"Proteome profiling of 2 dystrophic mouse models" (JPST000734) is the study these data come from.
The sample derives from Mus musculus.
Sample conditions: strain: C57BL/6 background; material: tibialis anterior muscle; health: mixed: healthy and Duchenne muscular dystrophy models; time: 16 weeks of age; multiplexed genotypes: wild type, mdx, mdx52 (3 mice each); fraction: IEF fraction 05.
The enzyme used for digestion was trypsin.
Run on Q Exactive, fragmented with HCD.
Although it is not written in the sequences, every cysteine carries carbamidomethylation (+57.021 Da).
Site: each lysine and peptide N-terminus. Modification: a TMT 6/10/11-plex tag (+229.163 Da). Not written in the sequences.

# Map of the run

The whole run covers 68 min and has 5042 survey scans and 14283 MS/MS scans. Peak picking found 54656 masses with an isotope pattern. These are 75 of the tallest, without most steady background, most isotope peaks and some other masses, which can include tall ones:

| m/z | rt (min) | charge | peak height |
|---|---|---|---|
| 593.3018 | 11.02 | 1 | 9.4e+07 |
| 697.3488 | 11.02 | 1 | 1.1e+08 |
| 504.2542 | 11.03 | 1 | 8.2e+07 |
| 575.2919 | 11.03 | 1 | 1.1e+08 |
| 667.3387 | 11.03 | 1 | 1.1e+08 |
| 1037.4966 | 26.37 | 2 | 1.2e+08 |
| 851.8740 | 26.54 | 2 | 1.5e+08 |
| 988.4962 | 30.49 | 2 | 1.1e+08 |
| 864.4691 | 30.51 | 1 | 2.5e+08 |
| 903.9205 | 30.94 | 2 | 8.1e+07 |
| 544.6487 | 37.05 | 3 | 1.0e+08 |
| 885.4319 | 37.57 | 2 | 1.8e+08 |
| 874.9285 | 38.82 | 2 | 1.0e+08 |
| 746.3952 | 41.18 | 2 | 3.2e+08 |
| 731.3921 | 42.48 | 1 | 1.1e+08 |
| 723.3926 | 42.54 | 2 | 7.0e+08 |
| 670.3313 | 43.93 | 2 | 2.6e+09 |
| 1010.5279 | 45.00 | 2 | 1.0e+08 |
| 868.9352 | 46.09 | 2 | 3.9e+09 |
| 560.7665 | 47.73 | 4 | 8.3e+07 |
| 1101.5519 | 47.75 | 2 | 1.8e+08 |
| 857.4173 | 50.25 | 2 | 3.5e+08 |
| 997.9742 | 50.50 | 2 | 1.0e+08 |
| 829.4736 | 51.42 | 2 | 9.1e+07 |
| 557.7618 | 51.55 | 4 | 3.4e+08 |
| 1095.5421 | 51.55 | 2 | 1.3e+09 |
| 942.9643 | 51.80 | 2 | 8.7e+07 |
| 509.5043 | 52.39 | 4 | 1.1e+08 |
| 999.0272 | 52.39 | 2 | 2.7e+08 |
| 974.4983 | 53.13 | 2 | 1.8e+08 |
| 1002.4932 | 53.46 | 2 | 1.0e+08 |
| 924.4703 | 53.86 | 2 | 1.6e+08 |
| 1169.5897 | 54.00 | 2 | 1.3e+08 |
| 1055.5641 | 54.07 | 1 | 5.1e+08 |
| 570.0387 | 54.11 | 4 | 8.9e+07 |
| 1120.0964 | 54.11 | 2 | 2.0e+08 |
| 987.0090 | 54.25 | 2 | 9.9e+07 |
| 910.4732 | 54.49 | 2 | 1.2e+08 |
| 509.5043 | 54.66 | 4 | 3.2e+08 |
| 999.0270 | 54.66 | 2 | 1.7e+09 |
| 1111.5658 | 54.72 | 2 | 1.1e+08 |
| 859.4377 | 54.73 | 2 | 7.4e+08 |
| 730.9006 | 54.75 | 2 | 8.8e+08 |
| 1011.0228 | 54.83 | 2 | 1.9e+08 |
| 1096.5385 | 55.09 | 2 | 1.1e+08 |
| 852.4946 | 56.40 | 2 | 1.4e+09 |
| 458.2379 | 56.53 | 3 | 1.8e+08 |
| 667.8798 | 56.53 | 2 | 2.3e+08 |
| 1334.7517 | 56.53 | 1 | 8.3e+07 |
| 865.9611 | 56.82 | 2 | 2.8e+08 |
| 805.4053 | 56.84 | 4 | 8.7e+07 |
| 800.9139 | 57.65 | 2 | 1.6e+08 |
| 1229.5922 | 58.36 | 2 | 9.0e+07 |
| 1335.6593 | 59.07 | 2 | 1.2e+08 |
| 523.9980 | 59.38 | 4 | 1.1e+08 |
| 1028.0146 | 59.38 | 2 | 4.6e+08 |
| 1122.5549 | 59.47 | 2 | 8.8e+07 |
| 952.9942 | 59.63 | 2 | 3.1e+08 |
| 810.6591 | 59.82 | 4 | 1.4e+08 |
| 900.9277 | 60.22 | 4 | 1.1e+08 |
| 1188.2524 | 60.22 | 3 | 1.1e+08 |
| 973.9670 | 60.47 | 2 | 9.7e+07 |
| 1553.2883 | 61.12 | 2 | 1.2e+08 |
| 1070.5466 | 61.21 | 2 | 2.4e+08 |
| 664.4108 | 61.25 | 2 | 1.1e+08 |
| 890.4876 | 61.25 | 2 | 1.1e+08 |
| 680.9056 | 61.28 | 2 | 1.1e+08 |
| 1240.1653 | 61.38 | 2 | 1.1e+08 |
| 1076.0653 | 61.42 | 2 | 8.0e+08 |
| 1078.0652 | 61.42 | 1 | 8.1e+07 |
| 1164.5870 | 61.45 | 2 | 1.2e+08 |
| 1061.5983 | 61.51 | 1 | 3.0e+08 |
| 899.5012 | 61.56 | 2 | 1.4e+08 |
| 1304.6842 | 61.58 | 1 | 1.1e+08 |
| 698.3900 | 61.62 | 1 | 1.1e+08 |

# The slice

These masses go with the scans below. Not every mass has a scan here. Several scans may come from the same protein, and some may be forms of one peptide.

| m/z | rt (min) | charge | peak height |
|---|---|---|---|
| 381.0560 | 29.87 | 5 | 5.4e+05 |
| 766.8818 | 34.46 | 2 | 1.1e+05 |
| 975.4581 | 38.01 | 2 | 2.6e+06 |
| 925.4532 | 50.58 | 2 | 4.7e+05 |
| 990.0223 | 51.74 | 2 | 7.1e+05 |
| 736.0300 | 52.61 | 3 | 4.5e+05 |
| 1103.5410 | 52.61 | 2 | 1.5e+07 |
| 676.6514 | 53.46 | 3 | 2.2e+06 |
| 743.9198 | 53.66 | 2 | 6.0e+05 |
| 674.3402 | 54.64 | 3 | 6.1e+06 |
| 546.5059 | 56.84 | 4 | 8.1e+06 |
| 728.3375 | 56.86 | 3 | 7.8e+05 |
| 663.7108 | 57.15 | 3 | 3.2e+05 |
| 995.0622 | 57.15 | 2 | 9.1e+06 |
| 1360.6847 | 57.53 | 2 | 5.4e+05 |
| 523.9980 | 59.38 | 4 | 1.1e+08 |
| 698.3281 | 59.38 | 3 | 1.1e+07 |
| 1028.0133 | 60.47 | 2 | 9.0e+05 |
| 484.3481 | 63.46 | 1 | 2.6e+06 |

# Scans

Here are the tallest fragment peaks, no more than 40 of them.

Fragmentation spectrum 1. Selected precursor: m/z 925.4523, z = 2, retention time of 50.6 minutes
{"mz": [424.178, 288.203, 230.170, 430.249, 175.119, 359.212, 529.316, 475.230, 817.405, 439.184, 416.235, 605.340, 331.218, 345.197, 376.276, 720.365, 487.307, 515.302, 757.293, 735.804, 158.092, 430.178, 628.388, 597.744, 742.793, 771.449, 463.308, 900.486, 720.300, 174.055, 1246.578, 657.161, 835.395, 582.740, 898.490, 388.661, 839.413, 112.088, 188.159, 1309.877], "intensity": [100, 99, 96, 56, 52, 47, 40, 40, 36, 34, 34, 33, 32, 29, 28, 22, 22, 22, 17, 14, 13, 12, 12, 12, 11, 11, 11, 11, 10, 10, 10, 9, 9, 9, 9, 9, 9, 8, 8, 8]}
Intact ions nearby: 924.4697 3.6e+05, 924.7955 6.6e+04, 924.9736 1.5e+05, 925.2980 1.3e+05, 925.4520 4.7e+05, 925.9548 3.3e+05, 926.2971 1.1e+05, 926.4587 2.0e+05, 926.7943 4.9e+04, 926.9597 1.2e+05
Proposed sequence: EAVLEEDDDLW[+31.9898]VR
How sure: strong
Peak identities:
mz,ion
230.170,whole tag
430.249,b2
175.119,y1
359.212,b1
529.316,b3
475.230,y3-NH3
605.340,y4
331.218,a1
720.365,y5
158.092,y1-NH3
771.449,b5
900.486,b6
835.395,y6
112.088,immonium R-NH3

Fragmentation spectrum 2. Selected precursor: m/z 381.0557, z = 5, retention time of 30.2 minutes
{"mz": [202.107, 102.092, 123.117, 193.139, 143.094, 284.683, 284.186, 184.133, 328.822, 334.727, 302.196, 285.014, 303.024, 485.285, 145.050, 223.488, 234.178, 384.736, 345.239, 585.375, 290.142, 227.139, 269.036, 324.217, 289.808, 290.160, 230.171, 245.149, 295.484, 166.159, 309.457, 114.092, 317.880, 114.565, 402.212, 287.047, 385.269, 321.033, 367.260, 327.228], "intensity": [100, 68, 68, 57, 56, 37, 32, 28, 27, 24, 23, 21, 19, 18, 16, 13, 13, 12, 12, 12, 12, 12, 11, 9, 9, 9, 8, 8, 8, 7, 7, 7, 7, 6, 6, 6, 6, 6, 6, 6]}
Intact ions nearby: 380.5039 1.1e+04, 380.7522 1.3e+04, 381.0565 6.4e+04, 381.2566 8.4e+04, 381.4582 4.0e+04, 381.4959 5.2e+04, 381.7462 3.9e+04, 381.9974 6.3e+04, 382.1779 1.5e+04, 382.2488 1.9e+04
Proposed sequence: no peptide assigned

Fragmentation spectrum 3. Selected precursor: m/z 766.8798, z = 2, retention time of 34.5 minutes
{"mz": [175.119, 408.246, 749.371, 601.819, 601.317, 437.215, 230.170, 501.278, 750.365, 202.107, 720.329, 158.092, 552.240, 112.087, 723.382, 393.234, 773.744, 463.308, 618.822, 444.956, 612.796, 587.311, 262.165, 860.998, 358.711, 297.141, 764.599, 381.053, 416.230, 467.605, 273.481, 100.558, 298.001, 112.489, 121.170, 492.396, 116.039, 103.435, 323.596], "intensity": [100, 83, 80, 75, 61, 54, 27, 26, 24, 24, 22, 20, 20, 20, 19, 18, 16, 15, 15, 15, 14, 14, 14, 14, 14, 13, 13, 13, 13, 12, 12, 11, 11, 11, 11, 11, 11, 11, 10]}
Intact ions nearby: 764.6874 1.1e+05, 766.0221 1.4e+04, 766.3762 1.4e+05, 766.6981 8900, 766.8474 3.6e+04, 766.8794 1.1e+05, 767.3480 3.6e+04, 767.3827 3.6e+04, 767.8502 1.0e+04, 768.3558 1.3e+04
Proposed sequence: no reliable match

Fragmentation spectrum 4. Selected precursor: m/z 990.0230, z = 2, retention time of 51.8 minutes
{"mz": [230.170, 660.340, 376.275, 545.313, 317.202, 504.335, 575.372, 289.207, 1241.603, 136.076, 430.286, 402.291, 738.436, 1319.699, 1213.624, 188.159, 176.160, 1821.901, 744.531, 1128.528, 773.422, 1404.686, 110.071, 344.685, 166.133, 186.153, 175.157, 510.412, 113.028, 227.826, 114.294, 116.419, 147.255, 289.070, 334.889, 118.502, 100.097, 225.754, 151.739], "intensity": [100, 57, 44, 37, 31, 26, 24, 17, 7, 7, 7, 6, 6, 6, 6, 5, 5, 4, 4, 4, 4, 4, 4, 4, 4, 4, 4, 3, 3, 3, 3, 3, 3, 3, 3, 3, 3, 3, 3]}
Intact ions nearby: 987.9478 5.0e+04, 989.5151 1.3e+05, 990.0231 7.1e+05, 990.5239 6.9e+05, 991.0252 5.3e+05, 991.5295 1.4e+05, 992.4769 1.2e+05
Proposed sequence: SIDDLED[-18.0106]ELYAQK
How sure: moderate
Other possibilities: SIDDLEDE[-18.0106]LYAQK - very weak; SIDDLE[-18.0106]DELYAQK - very weak
The doubt is over which residue is modified.
Peak identities under the best match:
mz,ion
230.170,whole tag
660.340,b4
376.275,y1
545.313,b3
317.202,b1
504.335,y2
575.372,y3
289.207,a1
1241.603,b9
136.076,immonium Y
430.286,b2
402.291,a2
738.436,y4
1319.699,y9
1128.528,b8
773.422,b5
1404.686,b10

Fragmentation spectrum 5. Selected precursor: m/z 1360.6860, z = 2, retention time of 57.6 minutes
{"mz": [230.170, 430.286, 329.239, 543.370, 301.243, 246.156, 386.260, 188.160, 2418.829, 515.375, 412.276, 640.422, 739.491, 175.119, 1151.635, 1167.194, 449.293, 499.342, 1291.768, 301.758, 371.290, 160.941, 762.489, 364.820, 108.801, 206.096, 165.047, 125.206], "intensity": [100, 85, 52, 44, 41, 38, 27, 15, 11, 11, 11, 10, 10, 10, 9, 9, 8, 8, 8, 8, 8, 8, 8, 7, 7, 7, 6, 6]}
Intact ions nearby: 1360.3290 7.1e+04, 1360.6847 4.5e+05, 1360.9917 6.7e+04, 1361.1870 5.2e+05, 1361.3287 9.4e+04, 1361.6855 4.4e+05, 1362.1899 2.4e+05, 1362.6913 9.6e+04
Proposed sequence: VTLPVPDQEGQEEFYVLGEDAR
How sure: strong
Peak identities:
mz,ion
230.170,whole tag
430.286,b2
329.239,b1
543.370,b3
301.243,a1
246.156,y2
515.375,a3
412.276,b2-H2O
640.422,b4
739.491,b5
175.119,y1

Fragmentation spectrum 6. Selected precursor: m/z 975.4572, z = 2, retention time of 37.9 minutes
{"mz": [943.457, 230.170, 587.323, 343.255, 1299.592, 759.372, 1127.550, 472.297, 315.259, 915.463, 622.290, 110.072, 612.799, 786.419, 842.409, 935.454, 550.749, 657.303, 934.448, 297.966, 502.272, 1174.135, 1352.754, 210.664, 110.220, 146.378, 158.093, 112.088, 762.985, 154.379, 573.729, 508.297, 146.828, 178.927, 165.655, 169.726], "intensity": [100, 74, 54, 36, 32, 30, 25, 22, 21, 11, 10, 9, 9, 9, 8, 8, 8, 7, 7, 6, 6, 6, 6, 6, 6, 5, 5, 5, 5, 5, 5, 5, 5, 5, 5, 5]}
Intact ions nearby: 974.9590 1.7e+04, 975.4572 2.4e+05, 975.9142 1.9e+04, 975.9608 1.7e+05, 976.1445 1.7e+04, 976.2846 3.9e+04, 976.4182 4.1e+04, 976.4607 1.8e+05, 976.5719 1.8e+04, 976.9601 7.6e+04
Proposed sequence: LEDGDM[+15.9949]EEAAAAAAAGGR
How sure: strong
Peak identities:
mz,ion
943.457,prec-CH4SO^2
230.170,whole tag
587.323,b3
343.255,b1
1299.592,y15-CH4SO
759.372,b5
1127.550,y13-CH4SO
472.297,b2
315.259,a1
915.463,y11
786.419,y10
842.409,b6-CH4SO
502.272,y6
158.093,y1-NH3
112.088,immonium R-NH3

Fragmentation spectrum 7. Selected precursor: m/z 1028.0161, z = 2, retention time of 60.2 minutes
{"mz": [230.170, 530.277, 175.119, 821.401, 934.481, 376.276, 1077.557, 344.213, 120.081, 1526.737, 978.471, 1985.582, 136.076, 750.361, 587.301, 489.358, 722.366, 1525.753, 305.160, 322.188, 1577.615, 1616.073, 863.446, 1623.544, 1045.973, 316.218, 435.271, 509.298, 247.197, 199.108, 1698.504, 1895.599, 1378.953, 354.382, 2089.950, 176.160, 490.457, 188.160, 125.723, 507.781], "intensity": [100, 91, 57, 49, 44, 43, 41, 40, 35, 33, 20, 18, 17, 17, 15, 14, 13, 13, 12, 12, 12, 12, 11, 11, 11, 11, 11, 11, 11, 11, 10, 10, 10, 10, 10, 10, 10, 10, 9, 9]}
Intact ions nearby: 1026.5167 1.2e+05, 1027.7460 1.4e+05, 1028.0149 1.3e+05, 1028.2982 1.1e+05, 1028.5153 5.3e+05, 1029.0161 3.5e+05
Proposed sequence: NADGYIDAEELAEIFR
How sure: very strong
Peak identities:
mz,ion
230.170,whole tag
530.277,b3
175.119,y1
1077.557,y9
344.213,b1
120.081,immonium F
978.471,b7
136.076,immonium Y
750.361,b5
587.301,b4
722.366,a5
1525.753,y13
305.160,y2-NH3
322.188,y2
863.446,b6
316.218,a1
435.271,y3

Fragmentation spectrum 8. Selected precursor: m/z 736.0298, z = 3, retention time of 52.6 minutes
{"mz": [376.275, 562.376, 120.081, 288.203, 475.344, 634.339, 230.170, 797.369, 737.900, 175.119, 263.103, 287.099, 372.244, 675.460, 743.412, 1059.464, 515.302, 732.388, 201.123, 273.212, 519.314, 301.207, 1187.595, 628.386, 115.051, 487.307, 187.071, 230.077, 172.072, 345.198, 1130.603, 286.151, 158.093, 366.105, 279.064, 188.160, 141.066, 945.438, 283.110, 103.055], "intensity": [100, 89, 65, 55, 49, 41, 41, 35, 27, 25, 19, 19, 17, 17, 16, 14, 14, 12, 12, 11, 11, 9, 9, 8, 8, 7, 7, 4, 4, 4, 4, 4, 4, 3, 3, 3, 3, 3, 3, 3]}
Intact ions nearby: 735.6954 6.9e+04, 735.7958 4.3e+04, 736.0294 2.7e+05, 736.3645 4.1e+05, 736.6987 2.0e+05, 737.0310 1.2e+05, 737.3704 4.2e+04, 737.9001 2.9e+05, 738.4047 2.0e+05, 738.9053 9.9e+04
Proposed sequence: AAFDM[+31.9898]FDADGGGDISVK
How sure: strong
Peak identities:
mz,ion
376.275,y1
562.376,y3
120.081,immonium F
475.344,y2
634.339,b4
230.170,whole tag
797.369,b5
263.103,int(FD)
287.099,int(DGGG)
372.244,b2
675.460,y4
1059.464,b7
201.123,int(IS)
273.212,a1
519.314,b3
301.207,b1
115.051,int(GG)
187.071,int(DA)
230.077,int(DGG)
172.072,int(GGG)
279.064,int(DM[+31.9898])

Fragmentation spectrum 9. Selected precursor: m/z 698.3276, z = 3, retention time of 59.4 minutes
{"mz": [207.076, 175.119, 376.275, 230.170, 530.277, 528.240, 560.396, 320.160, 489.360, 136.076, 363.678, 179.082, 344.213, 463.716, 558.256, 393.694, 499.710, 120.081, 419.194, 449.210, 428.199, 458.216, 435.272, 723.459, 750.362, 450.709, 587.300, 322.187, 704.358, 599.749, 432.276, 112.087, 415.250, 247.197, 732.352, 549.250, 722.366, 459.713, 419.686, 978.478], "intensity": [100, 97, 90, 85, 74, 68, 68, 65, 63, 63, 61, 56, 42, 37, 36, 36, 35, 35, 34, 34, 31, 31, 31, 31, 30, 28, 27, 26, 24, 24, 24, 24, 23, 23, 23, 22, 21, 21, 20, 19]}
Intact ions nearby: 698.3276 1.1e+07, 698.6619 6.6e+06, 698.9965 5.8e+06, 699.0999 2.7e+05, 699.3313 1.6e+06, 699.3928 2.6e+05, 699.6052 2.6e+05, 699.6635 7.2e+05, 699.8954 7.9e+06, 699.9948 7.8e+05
Relative to scan 7, this peptide measures about 37.94 Da heavier. The peaks in common include that scan's b1, b3, b4, b5, b7, y1, y2 and y3.
Proposed sequence: NADGYIDAEELAEIFR plus a calcium ion in place of two protons (+37.947 Da), site not determined
How sure: strong
Peak identities:
mz,ion
175.119,y1
230.170,whole tag
530.277,b3
136.076,immonium Y
344.213,b1
558.256,y9^2
120.081,immonium F
449.210,y7-H2O^2
458.216,y7^2
435.272,y3
750.362,b5
587.300,b4
322.187,y2
112.087,immonium R-NH3
415.250,b2
732.352,b5-H2O
549.250,y9-H2O^2
722.366,a5
978.478,b7

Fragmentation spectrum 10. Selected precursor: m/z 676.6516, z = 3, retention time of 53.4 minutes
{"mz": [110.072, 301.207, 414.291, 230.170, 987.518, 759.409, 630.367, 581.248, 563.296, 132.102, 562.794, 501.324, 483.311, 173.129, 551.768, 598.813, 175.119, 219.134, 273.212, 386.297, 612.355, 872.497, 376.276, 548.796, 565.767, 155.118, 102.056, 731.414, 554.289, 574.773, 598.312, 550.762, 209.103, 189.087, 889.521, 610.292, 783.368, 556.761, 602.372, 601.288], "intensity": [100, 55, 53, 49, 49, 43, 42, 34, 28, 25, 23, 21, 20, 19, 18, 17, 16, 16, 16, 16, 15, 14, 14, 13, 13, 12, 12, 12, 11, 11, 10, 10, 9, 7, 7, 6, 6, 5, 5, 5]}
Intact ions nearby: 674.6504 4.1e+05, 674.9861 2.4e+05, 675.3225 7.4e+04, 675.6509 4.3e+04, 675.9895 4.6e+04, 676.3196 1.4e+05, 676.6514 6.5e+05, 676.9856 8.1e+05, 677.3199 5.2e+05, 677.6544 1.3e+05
Proposed sequence: AISEELDHALNDM[+15.9949]TSI with an aluminium ion in place of three protons (+23.958 Da) (unlocalised)
How sure: strong
Peak identities:
mz,ion
110.072,immonium H
301.207,b1
414.291,b2
230.170,whole tag
759.409,b5
630.367,b4
132.102,y1
501.324,b3
483.311,b3-H2O
219.134,y2
273.212,a1
386.297,a2
612.355,b4-H2O
872.497,b6
565.767,b8-H2O^2
102.056,immonium E
731.414,a5
574.773,b8^2
209.103,int(HA)
189.087,int(TS)
610.292,b9^2
602.372,a4
601.288,b9-H2O^2

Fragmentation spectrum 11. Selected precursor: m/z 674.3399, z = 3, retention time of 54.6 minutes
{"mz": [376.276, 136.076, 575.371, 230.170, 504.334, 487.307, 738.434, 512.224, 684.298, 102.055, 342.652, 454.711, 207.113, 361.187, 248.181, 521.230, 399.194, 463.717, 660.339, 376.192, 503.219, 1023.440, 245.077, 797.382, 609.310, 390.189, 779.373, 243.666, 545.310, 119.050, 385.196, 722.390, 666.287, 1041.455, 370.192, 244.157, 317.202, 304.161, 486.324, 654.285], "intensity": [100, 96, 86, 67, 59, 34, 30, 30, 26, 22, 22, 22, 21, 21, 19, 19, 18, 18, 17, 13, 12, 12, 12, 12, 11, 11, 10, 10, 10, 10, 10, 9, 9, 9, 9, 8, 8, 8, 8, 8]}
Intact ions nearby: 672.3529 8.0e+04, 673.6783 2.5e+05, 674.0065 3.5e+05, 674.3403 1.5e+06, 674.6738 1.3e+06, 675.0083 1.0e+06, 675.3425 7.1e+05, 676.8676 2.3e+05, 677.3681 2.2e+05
Proposed sequence: SIDDLEDELYAQK + an aluminium ion in place of three protons (+23.958 Da) (site open)
How sure: strong
Peak identities:
mz,ion
376.276,y1
136.076,immonium Y
575.371,y3
230.170,whole tag
504.334,y2
487.307,y2-NH3
738.434,y4
684.298,b4
102.055,immonium E
1023.440,b7-H2O
245.077,int(ED)
797.382,b5
779.373,b5-H2O
545.310,b3
666.287,b4-H2O
1041.455,b7
244.157,y2-NH3^2
317.202,b1
486.324,y2-H2O

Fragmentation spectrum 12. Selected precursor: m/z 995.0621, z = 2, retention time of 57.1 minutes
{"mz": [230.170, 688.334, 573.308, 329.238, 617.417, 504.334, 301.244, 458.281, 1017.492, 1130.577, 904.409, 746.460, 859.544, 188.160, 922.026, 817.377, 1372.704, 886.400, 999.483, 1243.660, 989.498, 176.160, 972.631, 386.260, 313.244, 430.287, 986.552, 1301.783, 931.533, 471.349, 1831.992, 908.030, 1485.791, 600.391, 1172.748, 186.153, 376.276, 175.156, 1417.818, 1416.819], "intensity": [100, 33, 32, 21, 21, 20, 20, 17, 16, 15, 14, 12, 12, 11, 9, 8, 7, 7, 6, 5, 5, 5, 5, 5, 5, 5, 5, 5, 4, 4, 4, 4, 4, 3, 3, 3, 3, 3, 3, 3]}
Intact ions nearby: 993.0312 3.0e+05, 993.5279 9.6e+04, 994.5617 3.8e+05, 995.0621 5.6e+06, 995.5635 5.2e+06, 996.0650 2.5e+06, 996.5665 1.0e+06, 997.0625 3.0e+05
Proposed sequence: VEDDESLLLELKQ
How sure: very strong
Peak identities:
mz,ion
230.170,whole tag
688.334,b4
573.308,b3
329.238,b1
617.417,y3
504.334,y2
301.244,a1
458.281,b2
1017.492,b7
1130.577,b8
904.409,b6
746.460,y4
859.544,y5
922.026,b12^2
817.377,b5
1372.704,b10
886.400,b6-H2O
999.483,b7-H2O
1243.660,b9
989.498,a7
972.631,y6
430.287,a2
986.552,prec-NH3^2
1301.783,y9
471.349,int(LK)
1485.791,b11
600.391,y3-NH3
1172.748,y8
1417.818,y10 M+1
1416.819,y10

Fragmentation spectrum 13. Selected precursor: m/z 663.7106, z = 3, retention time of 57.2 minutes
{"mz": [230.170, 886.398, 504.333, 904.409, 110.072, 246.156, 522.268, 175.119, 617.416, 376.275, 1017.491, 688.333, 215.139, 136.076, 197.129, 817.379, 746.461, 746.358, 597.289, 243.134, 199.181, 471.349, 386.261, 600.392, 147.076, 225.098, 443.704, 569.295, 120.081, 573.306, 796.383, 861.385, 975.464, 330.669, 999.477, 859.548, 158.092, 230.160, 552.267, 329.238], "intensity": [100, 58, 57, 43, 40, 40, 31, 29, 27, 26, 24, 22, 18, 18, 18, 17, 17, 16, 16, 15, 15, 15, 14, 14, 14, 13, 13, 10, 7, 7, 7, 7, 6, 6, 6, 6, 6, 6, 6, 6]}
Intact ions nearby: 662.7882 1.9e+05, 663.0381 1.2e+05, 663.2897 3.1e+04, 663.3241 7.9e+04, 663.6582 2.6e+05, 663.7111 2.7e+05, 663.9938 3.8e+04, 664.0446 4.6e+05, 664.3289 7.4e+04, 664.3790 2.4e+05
The same neutral mass as scan 12, at another charge and at about the same time. Shared peaks include that scan's b4, b5, b6, b7, y2, y3, y4 and y5.
Proposed sequence: VEDDESLLLELKQ
How sure: very strong
Peak identities:
mz,ion
230.170,whole tag
886.398,b6-H2O
504.333,y2
904.409,b6
617.416,y3
1017.491,b7
688.333,b4
817.379,b5
746.461,y4
600.392,y3-NH3
147.076,y1
573.306,b3
999.477,b7-H2O
859.548,y5
329.238,b1

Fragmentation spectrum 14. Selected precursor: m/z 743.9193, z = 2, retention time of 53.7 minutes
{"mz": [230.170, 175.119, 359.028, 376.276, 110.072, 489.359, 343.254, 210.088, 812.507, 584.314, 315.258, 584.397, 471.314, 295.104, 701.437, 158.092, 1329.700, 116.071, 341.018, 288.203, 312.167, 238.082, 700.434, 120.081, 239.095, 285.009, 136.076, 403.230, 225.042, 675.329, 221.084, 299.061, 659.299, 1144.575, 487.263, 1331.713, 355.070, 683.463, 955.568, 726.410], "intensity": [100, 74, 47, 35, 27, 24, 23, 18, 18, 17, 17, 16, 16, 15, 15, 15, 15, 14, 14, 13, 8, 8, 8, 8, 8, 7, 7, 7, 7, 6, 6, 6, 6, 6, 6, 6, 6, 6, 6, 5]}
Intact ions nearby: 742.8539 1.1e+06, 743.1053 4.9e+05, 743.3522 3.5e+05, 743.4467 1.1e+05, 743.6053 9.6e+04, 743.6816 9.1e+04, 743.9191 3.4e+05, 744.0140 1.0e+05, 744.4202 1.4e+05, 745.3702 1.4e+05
Proposed sequence: IQLVEE[+14.0157]ELDR
How sure: strong
Peak identities:
mz,ion
230.170,whole tag
175.119,y1
343.254,b1
812.507,b5
315.258,a1
584.397,b3
471.314,b2
158.092,y1-NH3
403.230,y3
675.329,y5
1144.575,y9
683.463,b4
955.568,b6

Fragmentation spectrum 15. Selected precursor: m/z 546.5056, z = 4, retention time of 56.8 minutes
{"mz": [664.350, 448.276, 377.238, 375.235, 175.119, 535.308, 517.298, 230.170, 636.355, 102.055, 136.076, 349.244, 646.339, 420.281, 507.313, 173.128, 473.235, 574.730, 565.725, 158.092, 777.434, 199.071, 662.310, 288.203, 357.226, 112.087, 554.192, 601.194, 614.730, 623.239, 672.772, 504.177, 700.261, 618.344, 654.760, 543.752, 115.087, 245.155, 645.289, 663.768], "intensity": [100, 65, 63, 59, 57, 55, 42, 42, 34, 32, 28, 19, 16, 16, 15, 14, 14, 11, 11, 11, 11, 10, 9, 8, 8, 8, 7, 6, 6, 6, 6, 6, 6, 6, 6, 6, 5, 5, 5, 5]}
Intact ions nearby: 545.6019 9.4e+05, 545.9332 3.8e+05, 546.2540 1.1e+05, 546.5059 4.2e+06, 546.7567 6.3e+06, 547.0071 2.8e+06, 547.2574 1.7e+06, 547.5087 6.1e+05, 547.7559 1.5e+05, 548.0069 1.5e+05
Proposed sequence: FASEIVDTVYEDGDSIR and a calcium ion in place of two protons (+37.947 Da), position not fixed by the fragments
How sure: strong
Peak identities:
mz,ion
664.350,b4
448.276,b2
377.238,b1
375.235,y3
175.119,y1
535.308,b3
517.298,b3-H2O
230.170,whole tag
636.355,a4
102.055,immonium E
136.076,immonium Y
349.244,a1
646.339,b4-H2O
420.281,a2
507.313,a3
473.235,y4-NH3
158.092,y1-NH3
777.434,b5
288.203,y2
357.226,y3-H2O
112.087,immonium R-NH3
700.261,y6

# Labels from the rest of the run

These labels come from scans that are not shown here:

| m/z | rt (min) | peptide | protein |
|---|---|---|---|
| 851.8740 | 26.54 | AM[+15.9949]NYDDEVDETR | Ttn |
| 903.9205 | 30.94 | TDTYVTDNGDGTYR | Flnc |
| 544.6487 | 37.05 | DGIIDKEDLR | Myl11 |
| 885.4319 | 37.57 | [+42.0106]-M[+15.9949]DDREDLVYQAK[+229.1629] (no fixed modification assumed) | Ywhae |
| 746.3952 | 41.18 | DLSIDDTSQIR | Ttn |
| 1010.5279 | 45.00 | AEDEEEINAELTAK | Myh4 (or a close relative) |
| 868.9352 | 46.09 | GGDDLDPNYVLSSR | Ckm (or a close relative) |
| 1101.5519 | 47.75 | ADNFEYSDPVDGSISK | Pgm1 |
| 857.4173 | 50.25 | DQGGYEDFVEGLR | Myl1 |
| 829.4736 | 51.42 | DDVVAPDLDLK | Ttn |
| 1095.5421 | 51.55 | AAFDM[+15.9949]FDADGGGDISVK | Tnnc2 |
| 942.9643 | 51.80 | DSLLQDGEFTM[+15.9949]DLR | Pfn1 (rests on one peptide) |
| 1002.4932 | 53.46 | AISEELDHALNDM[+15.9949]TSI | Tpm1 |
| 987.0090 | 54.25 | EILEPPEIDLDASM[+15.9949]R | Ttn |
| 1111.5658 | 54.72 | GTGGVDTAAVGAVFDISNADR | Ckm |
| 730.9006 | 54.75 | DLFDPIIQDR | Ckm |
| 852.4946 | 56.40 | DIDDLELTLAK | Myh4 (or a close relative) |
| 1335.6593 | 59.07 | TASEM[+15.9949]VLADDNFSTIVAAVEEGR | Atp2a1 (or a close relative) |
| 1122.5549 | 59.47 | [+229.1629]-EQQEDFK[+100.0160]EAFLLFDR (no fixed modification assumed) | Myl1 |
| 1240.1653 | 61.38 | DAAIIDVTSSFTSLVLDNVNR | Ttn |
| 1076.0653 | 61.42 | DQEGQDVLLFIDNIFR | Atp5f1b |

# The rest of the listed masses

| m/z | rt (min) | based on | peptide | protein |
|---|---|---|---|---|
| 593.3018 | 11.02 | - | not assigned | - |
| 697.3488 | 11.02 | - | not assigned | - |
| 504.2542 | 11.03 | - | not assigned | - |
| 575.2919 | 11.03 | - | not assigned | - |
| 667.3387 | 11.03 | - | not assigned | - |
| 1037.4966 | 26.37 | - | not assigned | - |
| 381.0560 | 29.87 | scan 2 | not assigned | - |
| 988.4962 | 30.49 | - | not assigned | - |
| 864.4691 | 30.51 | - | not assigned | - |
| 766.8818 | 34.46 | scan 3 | not assigned | - |
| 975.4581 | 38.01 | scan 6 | LEDGDM[+15.9949]EEAAAAAAAGGR | Fhod1 |
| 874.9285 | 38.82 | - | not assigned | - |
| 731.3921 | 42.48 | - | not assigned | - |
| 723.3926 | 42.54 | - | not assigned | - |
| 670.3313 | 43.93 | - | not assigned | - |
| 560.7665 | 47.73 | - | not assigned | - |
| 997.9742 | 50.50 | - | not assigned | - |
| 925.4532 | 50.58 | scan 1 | EAVLEEDDDLW[+31.9898]VR | Stxbp3 |
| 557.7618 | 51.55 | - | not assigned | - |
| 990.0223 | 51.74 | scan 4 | SIDDLED[-18.0106]ELYAQK (site uncertain) | Tpm1 |
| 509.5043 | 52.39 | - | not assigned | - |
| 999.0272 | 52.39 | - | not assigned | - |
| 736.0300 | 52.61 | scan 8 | AAFDM[+31.9898]FDADGGGDISVK | Tnnc2 |
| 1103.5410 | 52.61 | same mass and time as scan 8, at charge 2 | AAFDM[+31.9898]FDADGGGDISVK | Tnnc2 |
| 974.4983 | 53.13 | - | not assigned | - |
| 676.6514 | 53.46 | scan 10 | AISEELDHALNDM[+15.9949]TSI with an aluminium ion in place of three protons (+23.958 Da) (unlocalised) | Tpm1 |
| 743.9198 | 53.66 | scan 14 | IQLVEE[+14.0157]ELDR | Tpm1 (or a close relative) |
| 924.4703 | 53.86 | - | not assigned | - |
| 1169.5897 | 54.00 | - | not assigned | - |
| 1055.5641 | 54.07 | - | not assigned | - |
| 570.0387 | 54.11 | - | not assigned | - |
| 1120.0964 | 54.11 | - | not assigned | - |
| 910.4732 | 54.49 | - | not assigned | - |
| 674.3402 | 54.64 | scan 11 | SIDDLEDELYAQK + an aluminium ion in place of three protons (+23.958 Da) (site open) | Tpm1 |
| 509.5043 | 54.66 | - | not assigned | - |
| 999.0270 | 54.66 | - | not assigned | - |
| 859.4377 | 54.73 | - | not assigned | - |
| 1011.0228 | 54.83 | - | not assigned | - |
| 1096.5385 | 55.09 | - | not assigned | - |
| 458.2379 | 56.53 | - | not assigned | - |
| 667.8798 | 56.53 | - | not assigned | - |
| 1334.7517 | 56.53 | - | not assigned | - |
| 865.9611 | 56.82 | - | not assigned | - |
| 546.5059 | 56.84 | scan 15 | FASEIVDTVYEDGDSIR with a calcium ion in place of two protons (+37.947 Da); the site is not settled | Col6a3 |
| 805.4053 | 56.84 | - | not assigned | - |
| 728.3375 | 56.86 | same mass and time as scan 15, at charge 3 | FASEIVDTVYEDGDSIR + a calcium ion in place of two protons (+37.947 Da) (site open) | Col6a3 |
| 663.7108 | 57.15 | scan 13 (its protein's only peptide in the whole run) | VEDDESLLLELKQ | Cavin4 (rests on one peptide) |
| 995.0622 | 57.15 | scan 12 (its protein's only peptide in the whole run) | VEDDESLLLELKQ | Cavin4 (rests on one peptide) |
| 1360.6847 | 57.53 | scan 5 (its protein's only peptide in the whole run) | VTLPVPDQEGQEEFYVLGEDAR | Ubxn6 (rests on one peptide) |
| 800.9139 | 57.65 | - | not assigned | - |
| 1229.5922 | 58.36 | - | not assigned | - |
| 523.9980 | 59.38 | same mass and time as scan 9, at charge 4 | NADGYIDAEELAEIFR + a calcium ion in place of two protons (+37.947 Da) (site open) | Tnnc2 |
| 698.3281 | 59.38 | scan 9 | NADGYIDAEELAEIFR, carrying a calcium ion in place of two protons (+37.947 Da) at an undetermined site | Tnnc2 |
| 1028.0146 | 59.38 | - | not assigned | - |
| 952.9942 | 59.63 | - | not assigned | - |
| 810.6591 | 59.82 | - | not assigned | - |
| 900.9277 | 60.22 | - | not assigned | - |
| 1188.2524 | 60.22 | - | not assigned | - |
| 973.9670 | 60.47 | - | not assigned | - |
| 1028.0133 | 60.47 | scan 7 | NADGYIDAEELAEIFR | Tnnc2 |
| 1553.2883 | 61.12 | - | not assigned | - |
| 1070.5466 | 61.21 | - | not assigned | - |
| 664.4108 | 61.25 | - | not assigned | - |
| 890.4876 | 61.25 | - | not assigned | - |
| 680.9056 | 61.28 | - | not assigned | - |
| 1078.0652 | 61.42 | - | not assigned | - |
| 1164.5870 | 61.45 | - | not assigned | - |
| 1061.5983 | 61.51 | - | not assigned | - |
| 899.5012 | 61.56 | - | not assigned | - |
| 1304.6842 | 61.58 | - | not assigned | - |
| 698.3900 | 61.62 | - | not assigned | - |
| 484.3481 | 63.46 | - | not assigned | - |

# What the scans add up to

- Scans 4, 10, 11 and 14: 3 peptides of Tropomyosin alpha-1 chain (Tpm1, P58771). These scans cover residues 92-101, 252-264 and 269-284 of its 284 residues. 1 of the peptides could also come from a close relative.
- Scans 7, 8 and 9: 2 peptides of Troponin C, skeletal muscle (Tnnc2, P20801). These scans cover residues 22-38 and 106-121 of its 160 residues.